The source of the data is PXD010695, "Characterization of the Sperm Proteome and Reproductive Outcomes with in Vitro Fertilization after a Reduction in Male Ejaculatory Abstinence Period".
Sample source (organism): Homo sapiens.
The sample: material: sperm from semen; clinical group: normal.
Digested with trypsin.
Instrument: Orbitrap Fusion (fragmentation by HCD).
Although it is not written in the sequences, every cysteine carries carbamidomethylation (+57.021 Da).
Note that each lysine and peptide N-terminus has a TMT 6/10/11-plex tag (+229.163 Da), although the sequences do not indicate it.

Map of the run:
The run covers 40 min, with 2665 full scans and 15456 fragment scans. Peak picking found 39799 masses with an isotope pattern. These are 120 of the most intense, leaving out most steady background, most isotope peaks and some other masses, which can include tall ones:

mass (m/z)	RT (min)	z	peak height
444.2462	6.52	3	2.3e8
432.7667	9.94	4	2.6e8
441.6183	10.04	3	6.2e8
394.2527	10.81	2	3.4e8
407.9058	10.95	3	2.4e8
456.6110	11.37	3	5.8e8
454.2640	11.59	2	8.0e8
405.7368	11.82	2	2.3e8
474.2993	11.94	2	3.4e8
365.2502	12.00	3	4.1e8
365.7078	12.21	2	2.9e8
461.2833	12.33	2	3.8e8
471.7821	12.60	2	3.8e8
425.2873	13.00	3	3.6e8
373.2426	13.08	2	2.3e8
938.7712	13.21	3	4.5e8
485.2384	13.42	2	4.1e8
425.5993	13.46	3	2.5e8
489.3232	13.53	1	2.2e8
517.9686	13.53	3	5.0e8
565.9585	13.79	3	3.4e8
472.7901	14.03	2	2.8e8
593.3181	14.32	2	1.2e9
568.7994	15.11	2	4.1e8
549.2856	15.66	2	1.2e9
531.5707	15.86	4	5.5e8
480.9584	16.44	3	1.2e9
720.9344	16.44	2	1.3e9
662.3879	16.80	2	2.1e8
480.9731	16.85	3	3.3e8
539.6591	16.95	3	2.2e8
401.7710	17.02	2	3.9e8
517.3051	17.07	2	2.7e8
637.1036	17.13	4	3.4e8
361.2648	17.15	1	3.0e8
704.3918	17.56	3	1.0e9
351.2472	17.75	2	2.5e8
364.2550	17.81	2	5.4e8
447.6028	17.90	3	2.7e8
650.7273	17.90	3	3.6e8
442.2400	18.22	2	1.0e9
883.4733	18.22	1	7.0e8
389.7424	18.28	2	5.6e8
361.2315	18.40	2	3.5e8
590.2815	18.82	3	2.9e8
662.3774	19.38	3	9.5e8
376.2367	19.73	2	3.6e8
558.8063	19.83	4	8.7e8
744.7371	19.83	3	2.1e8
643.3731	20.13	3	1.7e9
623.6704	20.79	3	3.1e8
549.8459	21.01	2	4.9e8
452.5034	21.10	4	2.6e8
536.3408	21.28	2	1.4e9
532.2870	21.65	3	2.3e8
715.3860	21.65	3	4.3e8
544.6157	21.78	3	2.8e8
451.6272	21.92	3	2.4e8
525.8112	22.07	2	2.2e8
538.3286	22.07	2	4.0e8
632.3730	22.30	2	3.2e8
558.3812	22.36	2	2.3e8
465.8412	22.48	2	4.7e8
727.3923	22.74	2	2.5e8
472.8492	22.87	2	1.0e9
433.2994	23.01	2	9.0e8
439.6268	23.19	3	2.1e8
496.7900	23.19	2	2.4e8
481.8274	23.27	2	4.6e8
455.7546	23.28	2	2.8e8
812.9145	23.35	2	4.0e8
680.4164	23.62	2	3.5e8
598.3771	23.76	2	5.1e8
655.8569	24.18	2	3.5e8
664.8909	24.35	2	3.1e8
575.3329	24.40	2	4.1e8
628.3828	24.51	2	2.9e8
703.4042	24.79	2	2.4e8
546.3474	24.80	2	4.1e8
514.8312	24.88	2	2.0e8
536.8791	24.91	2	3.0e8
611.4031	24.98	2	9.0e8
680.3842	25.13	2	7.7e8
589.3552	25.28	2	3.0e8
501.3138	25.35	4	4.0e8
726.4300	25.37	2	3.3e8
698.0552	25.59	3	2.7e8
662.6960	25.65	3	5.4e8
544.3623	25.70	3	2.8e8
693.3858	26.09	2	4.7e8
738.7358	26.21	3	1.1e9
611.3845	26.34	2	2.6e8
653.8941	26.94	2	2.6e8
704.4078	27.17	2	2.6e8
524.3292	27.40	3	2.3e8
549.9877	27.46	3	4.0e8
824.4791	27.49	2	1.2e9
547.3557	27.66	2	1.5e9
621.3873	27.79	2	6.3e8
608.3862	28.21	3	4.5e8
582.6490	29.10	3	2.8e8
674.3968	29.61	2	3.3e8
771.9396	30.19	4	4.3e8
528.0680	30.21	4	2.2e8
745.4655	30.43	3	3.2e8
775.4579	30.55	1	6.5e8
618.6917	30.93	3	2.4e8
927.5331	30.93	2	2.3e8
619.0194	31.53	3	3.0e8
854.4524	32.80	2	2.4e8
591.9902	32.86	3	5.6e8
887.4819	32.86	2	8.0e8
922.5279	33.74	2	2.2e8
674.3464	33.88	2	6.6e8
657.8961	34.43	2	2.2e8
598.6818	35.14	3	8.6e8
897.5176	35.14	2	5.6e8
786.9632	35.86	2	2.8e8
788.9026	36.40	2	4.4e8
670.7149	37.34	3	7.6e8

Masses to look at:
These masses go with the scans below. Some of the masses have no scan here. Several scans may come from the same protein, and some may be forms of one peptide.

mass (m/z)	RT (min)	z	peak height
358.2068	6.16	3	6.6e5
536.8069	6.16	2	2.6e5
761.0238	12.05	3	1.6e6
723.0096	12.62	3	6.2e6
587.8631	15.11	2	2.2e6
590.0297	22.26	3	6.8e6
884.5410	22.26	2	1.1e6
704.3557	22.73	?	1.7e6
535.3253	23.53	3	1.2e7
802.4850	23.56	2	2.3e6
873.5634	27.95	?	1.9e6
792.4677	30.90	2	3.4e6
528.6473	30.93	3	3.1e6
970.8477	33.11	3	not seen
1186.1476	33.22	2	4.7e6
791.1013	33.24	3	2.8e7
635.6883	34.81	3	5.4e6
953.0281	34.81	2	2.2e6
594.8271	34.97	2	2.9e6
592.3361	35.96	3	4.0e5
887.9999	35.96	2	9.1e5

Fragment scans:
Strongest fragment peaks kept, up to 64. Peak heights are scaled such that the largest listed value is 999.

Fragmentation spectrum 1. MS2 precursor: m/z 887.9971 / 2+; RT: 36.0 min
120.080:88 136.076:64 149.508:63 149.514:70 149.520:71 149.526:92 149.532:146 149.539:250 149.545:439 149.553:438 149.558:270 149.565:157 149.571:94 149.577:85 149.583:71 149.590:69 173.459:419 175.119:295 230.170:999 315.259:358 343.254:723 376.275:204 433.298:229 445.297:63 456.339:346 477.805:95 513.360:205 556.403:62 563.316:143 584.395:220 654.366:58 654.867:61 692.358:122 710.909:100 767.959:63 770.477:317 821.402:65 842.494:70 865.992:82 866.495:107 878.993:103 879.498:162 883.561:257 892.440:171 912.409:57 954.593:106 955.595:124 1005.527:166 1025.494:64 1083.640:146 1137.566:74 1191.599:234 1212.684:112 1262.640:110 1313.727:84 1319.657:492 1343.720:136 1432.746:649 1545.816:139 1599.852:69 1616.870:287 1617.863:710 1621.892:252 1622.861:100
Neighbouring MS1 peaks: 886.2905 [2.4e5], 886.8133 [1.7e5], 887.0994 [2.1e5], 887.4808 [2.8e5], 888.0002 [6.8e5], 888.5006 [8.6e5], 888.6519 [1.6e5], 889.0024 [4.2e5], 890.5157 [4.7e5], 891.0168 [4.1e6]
Plausible peptides: {"ILGAWLAEETSSLR": "99%"}
Fragment assignments: 230.170 -> tag ion | 343.254 -> b1 | 1432.746 -> y13 | 1319.657 -> y12 | 315.259 -> a1 | 456.339 -> b2 | 770.477 -> b5 | 175.119 -> y1 | 883.561 -> b6 | 1191.599 -> y10 | 584.395 -> b4 | 513.360 -> b3 | 892.440 -> y8 | 1005.527 -> y9 | 879.498 -> parent-H2O^2+ iso1 | 1083.640 -> b8 | 563.316 -> y5 | 955.595 -> b7 iso1 | 692.358 -> y6 | 1212.684 -> b9 | 1262.640 -> y11 | 954.593 -> b7 | 878.993 -> parent-H2O^2+ | 1313.727 -> b10 | 821.402 -> y7 | 556.403 -> a4

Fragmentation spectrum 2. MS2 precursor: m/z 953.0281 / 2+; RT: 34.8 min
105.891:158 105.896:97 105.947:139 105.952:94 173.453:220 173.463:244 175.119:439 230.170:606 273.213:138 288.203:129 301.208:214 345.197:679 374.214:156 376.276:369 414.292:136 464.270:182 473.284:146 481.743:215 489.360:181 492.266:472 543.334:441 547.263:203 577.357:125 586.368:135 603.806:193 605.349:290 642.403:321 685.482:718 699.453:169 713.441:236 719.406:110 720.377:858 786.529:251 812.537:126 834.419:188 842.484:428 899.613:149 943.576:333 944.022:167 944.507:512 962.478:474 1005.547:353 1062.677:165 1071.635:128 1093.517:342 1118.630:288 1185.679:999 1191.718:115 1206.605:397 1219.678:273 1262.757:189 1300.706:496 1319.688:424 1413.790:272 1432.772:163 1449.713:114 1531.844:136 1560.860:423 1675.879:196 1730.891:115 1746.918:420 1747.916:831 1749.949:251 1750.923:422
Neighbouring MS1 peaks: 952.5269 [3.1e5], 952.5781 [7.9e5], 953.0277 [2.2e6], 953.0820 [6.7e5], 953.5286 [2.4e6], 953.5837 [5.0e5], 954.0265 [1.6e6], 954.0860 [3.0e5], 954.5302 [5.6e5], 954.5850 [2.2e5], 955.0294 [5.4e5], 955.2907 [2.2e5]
Plausible peptides: {"DFIDNQMLLLVAQR": "99%"}
Fragment assignments: 1185.679 -> y10 | 720.377 -> b4 | 345.197 -> b1 | 230.170 -> tag ion | 944.507 -> parent-NH3^2+ | 1300.706 -> y11 | 962.478 -> b6 | 492.266 -> b2 | 175.119 -> y1 | 1319.688 -> b9 | 1560.860 -> y13 | 1206.605 -> b8 | 1093.517 -> b7 | 943.576 -> y8 | 605.349 -> b3 | 1413.790 -> y12 | 834.419 -> b5 | 464.270 -> a2 | 699.453 -> y6 | 944.022 -> parent-H2O^2+ | 1432.772 -> b10 | 374.214 -> y3 | 473.284 -> y4 | 1531.844 -> b11 | 586.368 -> y5 | 1071.635 -> y9 | 812.537 -> y7 | 577.357 -> a3
Likely co-fragmented peptide: ALEVAEYLTPVLK/2 at m/z 952.58, with 376.276 -> y1 | 414.292 -> b2 | 489.360 -> y2 | 543.334 -> b3 | 642.403 -> b4 | 685.482 -> y4 | 713.441 -> b5 | 786.529 -> y5 | 842.484 -> b6 | 899.613 -> y6 | 1005.547 -> b7 | 1062.677 -> y7 | 1118.630 -> b8 | 1191.718 -> y8 | 1219.678 -> b9 | 1262.757 -> y9

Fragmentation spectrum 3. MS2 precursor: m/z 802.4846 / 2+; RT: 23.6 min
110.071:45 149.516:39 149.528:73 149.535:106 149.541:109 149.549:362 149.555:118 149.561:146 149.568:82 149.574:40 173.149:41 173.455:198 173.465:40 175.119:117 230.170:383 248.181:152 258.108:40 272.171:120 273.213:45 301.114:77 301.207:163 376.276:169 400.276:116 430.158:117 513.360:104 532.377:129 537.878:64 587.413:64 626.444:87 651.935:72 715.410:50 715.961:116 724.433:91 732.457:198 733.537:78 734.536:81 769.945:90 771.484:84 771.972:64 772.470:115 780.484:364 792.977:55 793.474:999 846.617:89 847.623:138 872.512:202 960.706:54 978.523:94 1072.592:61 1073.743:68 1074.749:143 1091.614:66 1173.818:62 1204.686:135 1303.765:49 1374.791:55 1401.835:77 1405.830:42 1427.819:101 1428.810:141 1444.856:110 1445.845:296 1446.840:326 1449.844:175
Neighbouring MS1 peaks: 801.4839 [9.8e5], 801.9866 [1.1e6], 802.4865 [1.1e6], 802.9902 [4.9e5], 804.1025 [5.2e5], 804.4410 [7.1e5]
Plausible peptides: {"AVLLMDAEKR": "99%"}
Fragment assignments: 793.474 -> parent-H2O^2+ | 230.170 -> tag ion | 872.512 -> b6 | 732.457 -> y4 | 301.207 -> b1 | 1204.686 -> y8 | 532.377 -> y2 | 175.119 -> y1 | 400.276 -> b2 | 513.360 -> b3 | 978.523 -> y6 | 626.444 -> b4 | 1091.614 -> y7 | 1072.592 -> b8 | 1303.765 -> y9 | 273.213 -> a1

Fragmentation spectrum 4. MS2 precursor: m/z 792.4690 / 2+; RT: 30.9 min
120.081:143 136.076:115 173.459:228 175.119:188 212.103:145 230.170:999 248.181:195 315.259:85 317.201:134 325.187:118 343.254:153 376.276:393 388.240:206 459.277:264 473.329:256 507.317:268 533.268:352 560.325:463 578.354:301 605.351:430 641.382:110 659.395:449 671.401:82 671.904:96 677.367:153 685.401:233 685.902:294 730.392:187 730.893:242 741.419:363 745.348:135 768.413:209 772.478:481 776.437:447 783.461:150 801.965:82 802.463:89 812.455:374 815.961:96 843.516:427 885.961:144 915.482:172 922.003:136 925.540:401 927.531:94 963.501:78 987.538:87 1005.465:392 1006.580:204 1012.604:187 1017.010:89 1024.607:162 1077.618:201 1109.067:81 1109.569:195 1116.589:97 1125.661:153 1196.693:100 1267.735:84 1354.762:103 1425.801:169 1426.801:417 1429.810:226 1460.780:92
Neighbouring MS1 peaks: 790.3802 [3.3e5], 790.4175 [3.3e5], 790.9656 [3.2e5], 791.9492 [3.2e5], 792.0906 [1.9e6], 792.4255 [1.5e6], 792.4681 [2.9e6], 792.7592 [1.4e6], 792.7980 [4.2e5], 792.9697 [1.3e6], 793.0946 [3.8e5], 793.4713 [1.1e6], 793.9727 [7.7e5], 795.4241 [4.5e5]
Plausible peptides: {"SAATVLAYAMK": "99%"}
Fragment assignments: 230.170 -> tag ion | 772.478 -> b6 | 560.325 -> b4 | 659.395 -> b5 | 843.516 -> b7 | 925.540 -> y6 | 376.276 -> y1 | 812.455 -> y5 | 741.419 -> y4 | 578.354 -> y3 | 507.317 -> y2 | 459.277 -> b3 | 388.240 -> b2 | 1006.580 -> b8 | 1077.618 -> b9 | 1024.607 -> y7 | 1125.661 -> y8 | 783.461 -> parent-H2O^2+ | 317.201 -> b1 | 136.076 -> immonium Y | 641.382 -> b5-H2O | 1196.693 -> y9 | 1267.735 -> y10

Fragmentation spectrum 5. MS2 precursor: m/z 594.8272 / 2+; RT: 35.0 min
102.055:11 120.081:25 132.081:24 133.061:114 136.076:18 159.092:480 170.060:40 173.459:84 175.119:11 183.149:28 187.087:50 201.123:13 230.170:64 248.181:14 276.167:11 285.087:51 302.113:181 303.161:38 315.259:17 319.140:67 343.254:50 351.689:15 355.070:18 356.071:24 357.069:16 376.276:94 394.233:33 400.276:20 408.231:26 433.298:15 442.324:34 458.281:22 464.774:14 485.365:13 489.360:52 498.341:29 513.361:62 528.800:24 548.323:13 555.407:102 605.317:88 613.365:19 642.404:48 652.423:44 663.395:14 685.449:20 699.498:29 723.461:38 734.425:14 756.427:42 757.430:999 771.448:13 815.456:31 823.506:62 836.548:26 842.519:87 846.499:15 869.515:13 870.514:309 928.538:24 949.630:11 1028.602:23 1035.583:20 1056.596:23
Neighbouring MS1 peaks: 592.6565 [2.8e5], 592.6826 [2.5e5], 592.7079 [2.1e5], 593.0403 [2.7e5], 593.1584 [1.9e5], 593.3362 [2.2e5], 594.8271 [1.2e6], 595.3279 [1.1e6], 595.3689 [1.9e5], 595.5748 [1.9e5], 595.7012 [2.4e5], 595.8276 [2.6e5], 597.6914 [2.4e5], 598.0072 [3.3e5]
Plausible peptides: {"IGLEDIWN": "99%"}
Fragment assignments: 757.430 -> b5 | 159.092 -> immonium W | 870.514 -> b6 | 302.113 -> y2-NH3 | 133.061 -> y1 | 842.519 -> a6 | 319.140 -> y2 | 230.170 -> tag ion | 513.361 -> b3 | 343.254 -> b1 | 642.404 -> b4 | 1028.602 -> a7 | 1056.596 -> b7 | 400.276 -> b2 | 315.259 -> a1 | 485.365 -> a3 | 102.055 -> immonium E

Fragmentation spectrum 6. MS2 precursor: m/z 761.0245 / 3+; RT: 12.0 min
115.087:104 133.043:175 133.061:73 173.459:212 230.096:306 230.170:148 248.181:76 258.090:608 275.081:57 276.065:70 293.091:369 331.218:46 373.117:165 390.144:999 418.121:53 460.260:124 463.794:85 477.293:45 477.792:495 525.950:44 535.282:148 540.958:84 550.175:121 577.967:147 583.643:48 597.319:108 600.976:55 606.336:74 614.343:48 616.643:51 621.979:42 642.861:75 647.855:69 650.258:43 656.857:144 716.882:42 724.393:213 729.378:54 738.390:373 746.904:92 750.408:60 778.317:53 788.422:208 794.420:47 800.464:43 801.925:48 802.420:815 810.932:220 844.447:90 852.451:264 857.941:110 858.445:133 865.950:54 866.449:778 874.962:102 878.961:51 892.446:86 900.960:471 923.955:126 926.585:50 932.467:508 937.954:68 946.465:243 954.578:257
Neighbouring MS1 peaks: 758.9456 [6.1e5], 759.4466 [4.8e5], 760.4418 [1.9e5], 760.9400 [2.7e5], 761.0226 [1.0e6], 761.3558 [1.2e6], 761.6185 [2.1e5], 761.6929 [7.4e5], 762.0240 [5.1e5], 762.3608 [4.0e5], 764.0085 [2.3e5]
Plausible peptides: {"TEHKPCTYQQCPCN": "99%"}
Fragment assignments: 390.144 -> y3 | 802.420 -> b9^2+ | 866.449 -> b10^2+ | 258.090 -> int PC | 477.792 -> b4^2+ | 738.390 -> b8^2+ | 293.091 -> y2 | 230.096 -> int PC-CO | 954.578 -> b4 | 946.465 -> b11^2+ | 133.043 -> immonium C(cam) | 373.117 -> y3-NH3 | 230.170 -> tag ion | 656.857 -> b7^2+ | 858.445 -> b10-NH3^2+ iso1 | 460.260 -> b2 | 550.175 -> y4 | 857.941 -> b10-NH3^2+ | 597.319 -> b3 | 606.336 -> b6^2+ | 133.061 -> y1 | 276.065 -> y2-NH3 | 647.855 -> b7-H2O^2+ | 937.954 -> b11-NH3^2+ | 275.081 -> y2-H2O | 729.378 -> b8-H2O^2+ | 778.317 -> int PCTYQQ | 418.121 -> int CPC | 926.585 -> a4 | 331.218 -> b1 | 650.258 -> int PCTYQ

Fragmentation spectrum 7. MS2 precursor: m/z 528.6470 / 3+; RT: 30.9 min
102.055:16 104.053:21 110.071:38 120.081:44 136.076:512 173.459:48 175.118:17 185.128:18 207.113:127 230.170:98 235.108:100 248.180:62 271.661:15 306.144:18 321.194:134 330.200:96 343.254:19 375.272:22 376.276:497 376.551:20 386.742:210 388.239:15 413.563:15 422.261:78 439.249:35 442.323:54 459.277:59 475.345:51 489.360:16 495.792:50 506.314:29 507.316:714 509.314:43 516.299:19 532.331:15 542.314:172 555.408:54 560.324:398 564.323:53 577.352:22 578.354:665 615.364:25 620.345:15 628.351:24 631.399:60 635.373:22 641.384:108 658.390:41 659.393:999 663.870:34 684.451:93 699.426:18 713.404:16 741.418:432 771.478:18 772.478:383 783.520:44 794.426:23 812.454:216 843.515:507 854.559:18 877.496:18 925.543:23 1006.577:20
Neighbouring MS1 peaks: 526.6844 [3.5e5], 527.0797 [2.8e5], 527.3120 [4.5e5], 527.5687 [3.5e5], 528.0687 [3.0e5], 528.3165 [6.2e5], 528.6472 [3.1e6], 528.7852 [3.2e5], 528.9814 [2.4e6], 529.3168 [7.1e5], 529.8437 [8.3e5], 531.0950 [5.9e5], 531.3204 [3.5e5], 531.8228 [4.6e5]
Same neutral mass as scan 4, in a different charge state and at about the same time. Recurring here: scan 4's b7, b8, y1, y2, y3, y4, y5 and y6.
Plausible peptides: {"SAATVLAYAMK": "99%"}
Fragment assignments: 659.393 -> b5 | 507.316 -> y2 | 578.354 -> y3 | 136.076 -> immonium Y | 843.515 -> b7 | 376.276 -> y1 | 741.418 -> y4 | 560.324 -> b4 | 772.478 -> b6 | 812.454 -> y5 | 542.314 -> b4-H2O | 207.113 -> int AY-CO | 641.384 -> b5-H2O | 235.108 -> int AY | 230.170 -> tag ion | 631.399 -> a5 | 459.277 -> b3 | 925.543 -> y6 | 104.053 -> immonium M | 1006.577 -> b8 | 306.144 -> int AYA | 185.128 -> int LA | 532.331 -> a4 | 388.239 -> b2

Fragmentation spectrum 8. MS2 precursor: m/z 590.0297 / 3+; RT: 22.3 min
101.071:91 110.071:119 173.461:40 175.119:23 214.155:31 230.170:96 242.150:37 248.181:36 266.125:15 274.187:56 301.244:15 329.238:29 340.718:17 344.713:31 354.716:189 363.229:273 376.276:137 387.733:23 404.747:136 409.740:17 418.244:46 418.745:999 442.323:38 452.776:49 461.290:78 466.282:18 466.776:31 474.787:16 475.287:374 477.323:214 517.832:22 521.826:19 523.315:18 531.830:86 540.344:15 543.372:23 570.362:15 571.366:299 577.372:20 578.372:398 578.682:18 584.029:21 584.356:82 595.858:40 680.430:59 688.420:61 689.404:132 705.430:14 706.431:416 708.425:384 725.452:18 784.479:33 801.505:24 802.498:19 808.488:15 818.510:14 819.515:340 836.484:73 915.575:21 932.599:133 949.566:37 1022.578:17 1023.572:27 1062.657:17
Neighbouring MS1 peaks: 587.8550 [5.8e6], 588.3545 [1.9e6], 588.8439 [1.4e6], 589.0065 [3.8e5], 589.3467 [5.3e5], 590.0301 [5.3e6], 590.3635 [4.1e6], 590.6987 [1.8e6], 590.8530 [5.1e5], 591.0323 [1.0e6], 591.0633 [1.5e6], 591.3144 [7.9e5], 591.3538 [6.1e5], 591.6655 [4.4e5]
Plausible peptides: {"VLEHQLLQTTK": "99%"}
Fragment assignments: 418.745 -> b5^2+ | 706.431 -> y4 | 578.372 -> y3 | 708.425 -> b4 | 475.287 -> b6^2+ | 819.515 -> y5 | 571.366 -> b3 | 477.323 -> y2 | 354.716 -> b4^2+ | 376.276 -> y1 | 932.599 -> y6 | 689.404 -> y4-NH3 | 110.071 -> immonium H | 230.170 -> tag ion | 101.071 -> immonium Q | 531.830 -> b7^2+ | 584.356 -> parent-NH3^3+ | 836.484 -> b5 | 688.420 -> y4-H2O | 680.430 -> a4 | 595.858 -> b8^2+ | 442.323 -> b2 | 242.150 -> int QL | 949.566 -> b6 | 344.713 -> y4-H2O^2+ | 466.776 -> b6-NH3^2+ | 214.155 -> int QL-CO | 329.238 -> b1 | 801.505 -> y5-H2O | 543.372 -> a3 | 584.029 -> parent-H2O^3+ | 915.575 -> y6-NH3 | 521.826 -> y7-H2O^2+ | 523.315 -> b7-NH3^2+ | 466.282 -> b6-H2O^2+ | 409.740 -> b5-H2O^2+ | 1062.657 -> b7 | 301.244 -> a1 | 266.125 -> int HQ | 808.488 -> a5

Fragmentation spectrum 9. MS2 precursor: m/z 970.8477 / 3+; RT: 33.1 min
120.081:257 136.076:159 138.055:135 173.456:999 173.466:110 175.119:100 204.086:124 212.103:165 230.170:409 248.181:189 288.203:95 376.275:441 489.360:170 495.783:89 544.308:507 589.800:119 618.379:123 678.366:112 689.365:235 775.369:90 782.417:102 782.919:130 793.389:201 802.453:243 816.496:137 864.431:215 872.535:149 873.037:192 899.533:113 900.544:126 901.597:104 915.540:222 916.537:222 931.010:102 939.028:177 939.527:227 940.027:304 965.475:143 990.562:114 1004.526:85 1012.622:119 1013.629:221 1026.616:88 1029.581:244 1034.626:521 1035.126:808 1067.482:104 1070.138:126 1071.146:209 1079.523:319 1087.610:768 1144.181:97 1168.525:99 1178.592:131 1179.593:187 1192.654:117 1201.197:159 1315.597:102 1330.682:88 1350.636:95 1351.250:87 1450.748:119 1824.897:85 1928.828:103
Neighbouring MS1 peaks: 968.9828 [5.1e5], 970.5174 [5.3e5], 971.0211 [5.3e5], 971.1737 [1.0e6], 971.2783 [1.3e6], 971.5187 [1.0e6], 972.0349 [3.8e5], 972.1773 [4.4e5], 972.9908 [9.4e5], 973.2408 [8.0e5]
Plausible peptides: {"LGSSDILNYSGNLMEPPFQNQK": "90%"}
Fragment assignments: 1087.610 -> y7 | 544.308 -> y7^2+ | 376.275 -> y1 | 230.170 -> tag ion | 120.081 -> immonium F | 1029.581 -> b8 | 802.453 -> b6 | 689.365 -> b5 | 915.540 -> b7 | 916.537 -> b7 iso1 | 136.076 -> immonium Y | 618.379 -> y3 | 1450.748 -> b12 | 1192.654 -> b9 | 990.562 -> y6 | 495.783 -> y6^2+ | 1330.682 -> y9-NH3

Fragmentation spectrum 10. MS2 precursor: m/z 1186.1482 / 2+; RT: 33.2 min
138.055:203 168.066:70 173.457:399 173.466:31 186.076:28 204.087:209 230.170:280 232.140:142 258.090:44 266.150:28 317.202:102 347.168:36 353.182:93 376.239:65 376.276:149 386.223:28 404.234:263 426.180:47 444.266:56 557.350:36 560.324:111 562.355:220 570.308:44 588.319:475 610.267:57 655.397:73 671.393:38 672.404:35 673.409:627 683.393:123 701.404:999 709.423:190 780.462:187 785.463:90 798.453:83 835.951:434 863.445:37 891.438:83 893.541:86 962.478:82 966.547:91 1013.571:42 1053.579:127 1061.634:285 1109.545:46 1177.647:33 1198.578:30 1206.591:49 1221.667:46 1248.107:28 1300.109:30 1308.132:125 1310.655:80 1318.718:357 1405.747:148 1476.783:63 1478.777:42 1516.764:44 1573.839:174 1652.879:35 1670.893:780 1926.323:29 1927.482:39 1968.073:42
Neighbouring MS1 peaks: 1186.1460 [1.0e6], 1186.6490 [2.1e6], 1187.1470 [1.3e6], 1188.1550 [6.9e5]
Plausible peptides: {"SSPSLPPASPCPALAFWK": "99%"}
Fragment assignments: 701.404 -> b5 | 1670.893 -> y13 | 673.409 -> a5 | 588.319 -> b4 | 835.951 -> y13^2+ | 1318.718 -> y9 | 1061.634 -> y7 | 230.170 -> tag ion | 404.234 -> b2 | 562.355 -> y2 | 709.423 -> y3 | 780.462 -> y4 | 1573.839 -> y12 | 376.276 -> y1 | 1405.747 -> y10 | 1053.579 -> b9 | 683.393 -> b5-H2O | 560.324 -> a4 | 317.202 -> b1 | 353.182 -> int PPAS | 966.547 -> b8 | 893.541 -> y5 | 798.453 -> b6 | 1310.655 -> b11 | 376.239 -> a2 | 1476.783 -> y11 | 610.267 -> int PPASPC | 426.180 -> int PCPA | 1221.667 -> y8 | 258.090 -> int PC | 570.308 -> b4-H2O | 1968.073 -> y16 | 1652.879 -> y13-H2O | 266.150 -> int PPA | 386.223 -> b2-H2O

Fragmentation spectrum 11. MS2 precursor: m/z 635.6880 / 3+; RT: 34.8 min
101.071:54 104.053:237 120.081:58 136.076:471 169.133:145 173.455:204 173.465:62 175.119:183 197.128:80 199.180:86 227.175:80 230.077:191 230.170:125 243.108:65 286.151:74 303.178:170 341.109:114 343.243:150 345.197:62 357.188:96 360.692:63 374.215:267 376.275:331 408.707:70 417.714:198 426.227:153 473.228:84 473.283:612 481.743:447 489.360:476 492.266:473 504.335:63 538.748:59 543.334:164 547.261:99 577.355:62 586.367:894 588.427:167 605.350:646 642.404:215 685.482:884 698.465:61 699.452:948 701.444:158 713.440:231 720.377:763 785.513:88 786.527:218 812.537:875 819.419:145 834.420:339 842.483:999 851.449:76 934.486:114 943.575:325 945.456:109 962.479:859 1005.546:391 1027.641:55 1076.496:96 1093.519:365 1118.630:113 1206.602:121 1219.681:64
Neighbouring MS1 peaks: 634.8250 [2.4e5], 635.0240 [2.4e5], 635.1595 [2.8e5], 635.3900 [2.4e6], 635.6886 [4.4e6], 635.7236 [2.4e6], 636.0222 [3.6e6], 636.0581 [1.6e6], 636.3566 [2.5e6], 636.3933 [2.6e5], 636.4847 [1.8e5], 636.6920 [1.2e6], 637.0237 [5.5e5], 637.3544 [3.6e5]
The same neutral mass as scan 2, at another charge and at about the same time. Recurring here: that scan's b8, y1, y3, y4, y5, y6, y7 and y8.
Plausible peptides: {"DFIDNQMLLLVAQR": "99%"}
Fragment assignments: 699.452 -> y6 | 586.367 -> y5 | 812.537 -> y7 | 962.479 -> b6 | 720.377 -> b4 | 605.350 -> b3 | 473.283 -> y4 | 492.266 -> b2 | 1093.519 -> b7 | 834.420 -> b5 | 943.575 -> y8 | 374.215 -> y3 | 104.053 -> immonium M | 230.077 -> int DN | 175.119 -> y1 | 303.178 -> y2 | 230.170 -> tag ion | 1206.602 -> b8 | 934.486 -> a6 | 945.456 -> b6-NH3 | 1076.496 -> b7-NH3 | 357.188 -> y3-NH3 | 199.180 -> int LL-CO | 227.175 -> int LL | 286.151 -> y2-NH3 | 243.108 -> int NQ | 577.355 -> a3 | 345.197 -> b1 | 120.081 -> immonium F | 101.071 -> immonium Q
Likely co-fragmented peptide: ALEVAEYLTPVLK/3 at m/z 635.39, with 376.275 -> y1 | 489.360 -> y2 | 543.334 -> b3 | 588.427 -> y3 | 642.404 -> b4 | 685.482 -> y4 | 713.440 -> b5 | 786.527 -> y5 | 842.483 -> b6 | 1005.546 -> b7 | 1118.630 -> b8 | 1219.681 -> b9

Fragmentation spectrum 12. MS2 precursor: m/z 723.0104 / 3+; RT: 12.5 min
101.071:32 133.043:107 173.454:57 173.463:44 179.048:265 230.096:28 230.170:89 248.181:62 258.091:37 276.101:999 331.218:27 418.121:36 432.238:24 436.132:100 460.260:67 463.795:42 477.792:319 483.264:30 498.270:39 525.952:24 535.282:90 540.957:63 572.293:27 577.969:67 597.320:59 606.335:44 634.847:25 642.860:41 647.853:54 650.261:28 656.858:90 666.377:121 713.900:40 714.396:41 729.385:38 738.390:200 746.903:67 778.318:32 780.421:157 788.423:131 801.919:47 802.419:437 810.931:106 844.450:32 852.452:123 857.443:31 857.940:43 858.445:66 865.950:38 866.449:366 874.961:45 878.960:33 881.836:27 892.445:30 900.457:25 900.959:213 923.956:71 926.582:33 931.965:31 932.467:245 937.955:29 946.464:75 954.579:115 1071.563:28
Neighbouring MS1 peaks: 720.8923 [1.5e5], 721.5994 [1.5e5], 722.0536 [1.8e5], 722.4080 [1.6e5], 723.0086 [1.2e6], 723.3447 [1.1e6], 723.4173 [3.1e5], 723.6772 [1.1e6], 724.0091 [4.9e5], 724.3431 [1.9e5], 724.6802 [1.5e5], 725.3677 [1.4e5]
Against scan 6, this peptide measures about 114.04 Da lighter. The peaks in common include that scan's b4, b4^2+, b6^2+, b7^2+, b8^2+, b9^2+, b10^2+ and b11^2+. Moved by the same mass: scan 6's y2 to 179.048 (y1 here), y3 to 276.101 (y2 here), y4 to 436.132 (y3 here).
Plausible peptides: {"TEHKPCTYQQCPC": "99%"}
Fragment assignments: 276.101 -> y2 | 802.419 -> b9^2+ | 866.449 -> b10^2+ | 477.792 -> b4^2+ | 179.048 -> y1 | 738.390 -> b8^2+ | 954.579 -> b4 | 133.043 -> immonium C(cam) | 436.132 -> y3 | 656.858 -> b7^2+ | 230.170 -> tag ion | 946.464 -> b11^2+ | 460.260 -> b2 | 858.445 -> b10-NH3^2+ iso1 | 597.320 -> b3 | 647.853 -> b7-H2O^2+ | 606.335 -> b6^2+ | 857.940 -> b10-NH3^2+ | 729.385 -> b8-H2O^2+ | 258.091 -> y2-H2O | 418.121 -> y3-H2O | 926.582 -> a4 | 101.071 -> immonium Q | 778.318 -> int PCTYQQ | 857.443 -> b10-H2O^2+ | 937.955 -> b11-NH3^2+ | 650.261 -> int PCTYQ | 331.218 -> b1

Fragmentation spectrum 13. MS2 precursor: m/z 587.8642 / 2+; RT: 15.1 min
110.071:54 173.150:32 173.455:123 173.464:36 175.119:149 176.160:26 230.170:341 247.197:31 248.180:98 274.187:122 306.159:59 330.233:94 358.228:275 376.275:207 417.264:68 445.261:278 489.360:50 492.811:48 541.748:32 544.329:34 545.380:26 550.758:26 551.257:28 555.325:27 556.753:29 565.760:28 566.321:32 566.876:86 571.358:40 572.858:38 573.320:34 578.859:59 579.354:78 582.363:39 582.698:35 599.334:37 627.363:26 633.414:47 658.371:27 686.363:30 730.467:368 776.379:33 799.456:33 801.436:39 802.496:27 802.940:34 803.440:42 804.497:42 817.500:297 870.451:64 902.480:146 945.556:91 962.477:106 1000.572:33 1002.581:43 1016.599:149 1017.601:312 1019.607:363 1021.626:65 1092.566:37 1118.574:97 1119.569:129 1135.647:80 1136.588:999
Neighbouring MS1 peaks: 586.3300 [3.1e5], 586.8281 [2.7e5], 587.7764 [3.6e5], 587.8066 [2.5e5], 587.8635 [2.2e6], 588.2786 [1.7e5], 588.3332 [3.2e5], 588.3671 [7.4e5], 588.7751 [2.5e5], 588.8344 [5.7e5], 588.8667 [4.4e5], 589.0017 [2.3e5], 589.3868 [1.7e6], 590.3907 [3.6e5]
Plausible peptides: {"QSPGSLK": "85%"}
Fragment assignments: 730.467 -> y5 | 230.170 -> tag ion | 817.500 -> y6 | 445.261 -> b2 | 358.228 -> b1 | 376.275 -> y1 | 330.233 -> a1 | 579.354 -> parent-NH3^2+ | 417.264 -> a2 | 578.859 -> parent-H2O^2+ | 489.360 -> y2 | 633.414 -> y4 | 599.334 -> b4 | 799.456 -> b6 | 686.363 -> b5 | 658.371 -> a5

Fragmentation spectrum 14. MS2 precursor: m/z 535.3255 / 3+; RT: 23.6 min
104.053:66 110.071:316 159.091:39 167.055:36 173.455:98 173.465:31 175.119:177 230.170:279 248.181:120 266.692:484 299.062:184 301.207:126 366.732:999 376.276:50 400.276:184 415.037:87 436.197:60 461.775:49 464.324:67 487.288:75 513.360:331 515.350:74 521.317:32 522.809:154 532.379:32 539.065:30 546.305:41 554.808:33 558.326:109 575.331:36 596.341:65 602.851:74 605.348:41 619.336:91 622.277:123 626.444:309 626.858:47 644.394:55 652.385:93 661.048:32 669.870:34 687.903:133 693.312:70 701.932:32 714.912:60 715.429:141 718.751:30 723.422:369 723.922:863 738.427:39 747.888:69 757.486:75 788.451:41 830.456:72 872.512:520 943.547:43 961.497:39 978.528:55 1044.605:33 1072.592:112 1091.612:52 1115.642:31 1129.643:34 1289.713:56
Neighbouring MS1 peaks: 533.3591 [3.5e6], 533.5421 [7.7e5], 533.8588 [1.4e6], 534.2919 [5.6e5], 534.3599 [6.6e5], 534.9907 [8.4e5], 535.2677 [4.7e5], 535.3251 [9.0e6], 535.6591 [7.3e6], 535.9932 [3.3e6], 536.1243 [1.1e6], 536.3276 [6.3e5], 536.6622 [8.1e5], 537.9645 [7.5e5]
The same neutral mass as scan 3, at another charge and at about the same time. Shared peaks include that scan's b3, b4, b6, b8, y1, y2, y6 and y7.
Plausible peptides: {"AVLLMDAEKR": "99%"}
Fragment assignments: 366.732 -> y4^2+ | 872.512 -> b6 | 266.692 -> y2^2+ | 513.360 -> b3 | 626.444 -> b4 | 230.170 -> tag ion | 400.276 -> b2 | 175.119 -> y1 | 715.429 -> b9^2+ | 301.207 -> b1 | 1072.592 -> b8 | 652.385 -> y9^2+ | 757.486 -> b5 | 515.350 -> y2-NH3 | 602.851 -> y8^2+ | 830.456 -> y5-NH3 | 104.053 -> immonium M | 644.394 -> y3-NH3 | 978.528 -> y6 | 1091.612 -> y7 | 943.547 -> b7 | 546.305 -> y7^2+ | 961.497 -> y6-NH3 | 532.379 -> y2

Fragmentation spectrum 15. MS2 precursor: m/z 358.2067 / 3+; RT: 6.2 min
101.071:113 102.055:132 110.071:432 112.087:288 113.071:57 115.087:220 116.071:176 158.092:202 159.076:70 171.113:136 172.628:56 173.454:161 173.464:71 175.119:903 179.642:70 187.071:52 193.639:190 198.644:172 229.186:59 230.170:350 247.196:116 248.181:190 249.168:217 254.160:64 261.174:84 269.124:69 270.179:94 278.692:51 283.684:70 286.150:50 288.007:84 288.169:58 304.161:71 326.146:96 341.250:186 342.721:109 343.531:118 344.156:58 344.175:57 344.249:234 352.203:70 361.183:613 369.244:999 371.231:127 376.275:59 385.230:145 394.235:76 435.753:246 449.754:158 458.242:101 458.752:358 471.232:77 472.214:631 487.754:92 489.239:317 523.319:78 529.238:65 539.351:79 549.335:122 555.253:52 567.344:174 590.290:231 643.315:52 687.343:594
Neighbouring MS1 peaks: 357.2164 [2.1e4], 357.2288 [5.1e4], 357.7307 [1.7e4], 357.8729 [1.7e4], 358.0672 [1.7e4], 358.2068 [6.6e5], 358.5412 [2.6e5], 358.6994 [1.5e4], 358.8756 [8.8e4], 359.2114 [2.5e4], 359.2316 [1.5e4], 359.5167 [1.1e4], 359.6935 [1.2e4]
Plausible peptides: {"RPTQGER": "99%"}
Fragment assignments: 175.119 -> y1 | 472.214 -> y4-NH3 | 361.183 -> y3 | 687.343 -> y6 | 230.170 -> tag ion | 489.239 -> y4 | 112.087 -> immonium R-NH3 | 590.290 -> y5 | 158.092 -> y1-NH3 | 193.639 -> b1^2+ | 567.344 -> b3-NH3 | 449.754 -> b6^2+ | 385.230 -> b5^2+ | 102.055 -> immonium E | 101.071 -> immonium Q | 471.232 -> y4-H2O | 304.161 -> y2 | 283.684 -> b3-H2O^2+ | 159.076 -> int GE-CO | 352.203 -> parent-H2O^3+ | 344.156 -> y3-NH3 | 344.175 -> y6^2+ | 187.071 -> int GE | 286.150 -> y2-H2O

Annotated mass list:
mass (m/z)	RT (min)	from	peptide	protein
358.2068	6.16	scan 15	RPTQGER	STKLD1
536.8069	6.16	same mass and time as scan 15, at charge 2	RPTQGER	STKLD1
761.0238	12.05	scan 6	TEHKPCTYQQCPCN	MENT
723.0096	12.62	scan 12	TEHKPCTYQQCPC	MENT
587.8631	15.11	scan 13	QSPGSLK	STKLD1
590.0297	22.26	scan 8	VLEHQLLQTTK	TXNDC9
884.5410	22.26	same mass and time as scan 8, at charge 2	VLEHQLLQTTK	TXNDC9
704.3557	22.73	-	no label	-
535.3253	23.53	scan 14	AVLLMDAEKR	NEDD4L
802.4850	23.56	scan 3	AVLLMDAEKR	NEDD4L
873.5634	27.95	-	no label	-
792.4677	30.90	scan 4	SAATVLAYAMK	SSH3
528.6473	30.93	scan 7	SAATVLAYAMK	SSH3
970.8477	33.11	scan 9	LGSSDILNYSGNLMEPPFQNQK	TXNDC9
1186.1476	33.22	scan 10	SSPSLPPASPCPALAFWK	MENT
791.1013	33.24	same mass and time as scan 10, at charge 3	SSPSLPPASPCPALAFWK	MENT
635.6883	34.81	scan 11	DFIDNQMLLLVAQR	SSH3
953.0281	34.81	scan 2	DFIDNQMLLLVAQR	SSH3
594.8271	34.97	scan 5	IGLEDIWN	MENT
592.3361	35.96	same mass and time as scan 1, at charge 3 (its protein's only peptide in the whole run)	ILGAWLAEETSSLR	NCDN (rests on one peptide)
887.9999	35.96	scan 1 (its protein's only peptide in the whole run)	ILGAWLAEETSSLR	NCDN (rests on one peptide)

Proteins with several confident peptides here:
- Scans 2, 4, 7 and 11: 2 peptides of Protein phosphatase Slingshot homolog 3 (SSH3, Q8TE77). These scans cover residues 313-326 and 420-430 of its 659 residues.
- Scans 5, 6, 10 and 12: 4 peptides of Protein MENT (MENT, Q9BUN1). These scans cover residues 243-256, 296-313 and 317-324 of its 341 residues.
- Scans 8 and 9: 2 peptides of Thioredoxin domain-containing protein 9 (TXNDC9, O14530). These scans cover residues 13-23 and 179-200 of its 226 residues.
- Scans 13 and 15: 2 peptides of Serine/threonine kinase-like domain-containing protein STKLD1 (STKLD1, Q8NE28). These scans cover residues 10-16 and 247-253 of its 680 residues.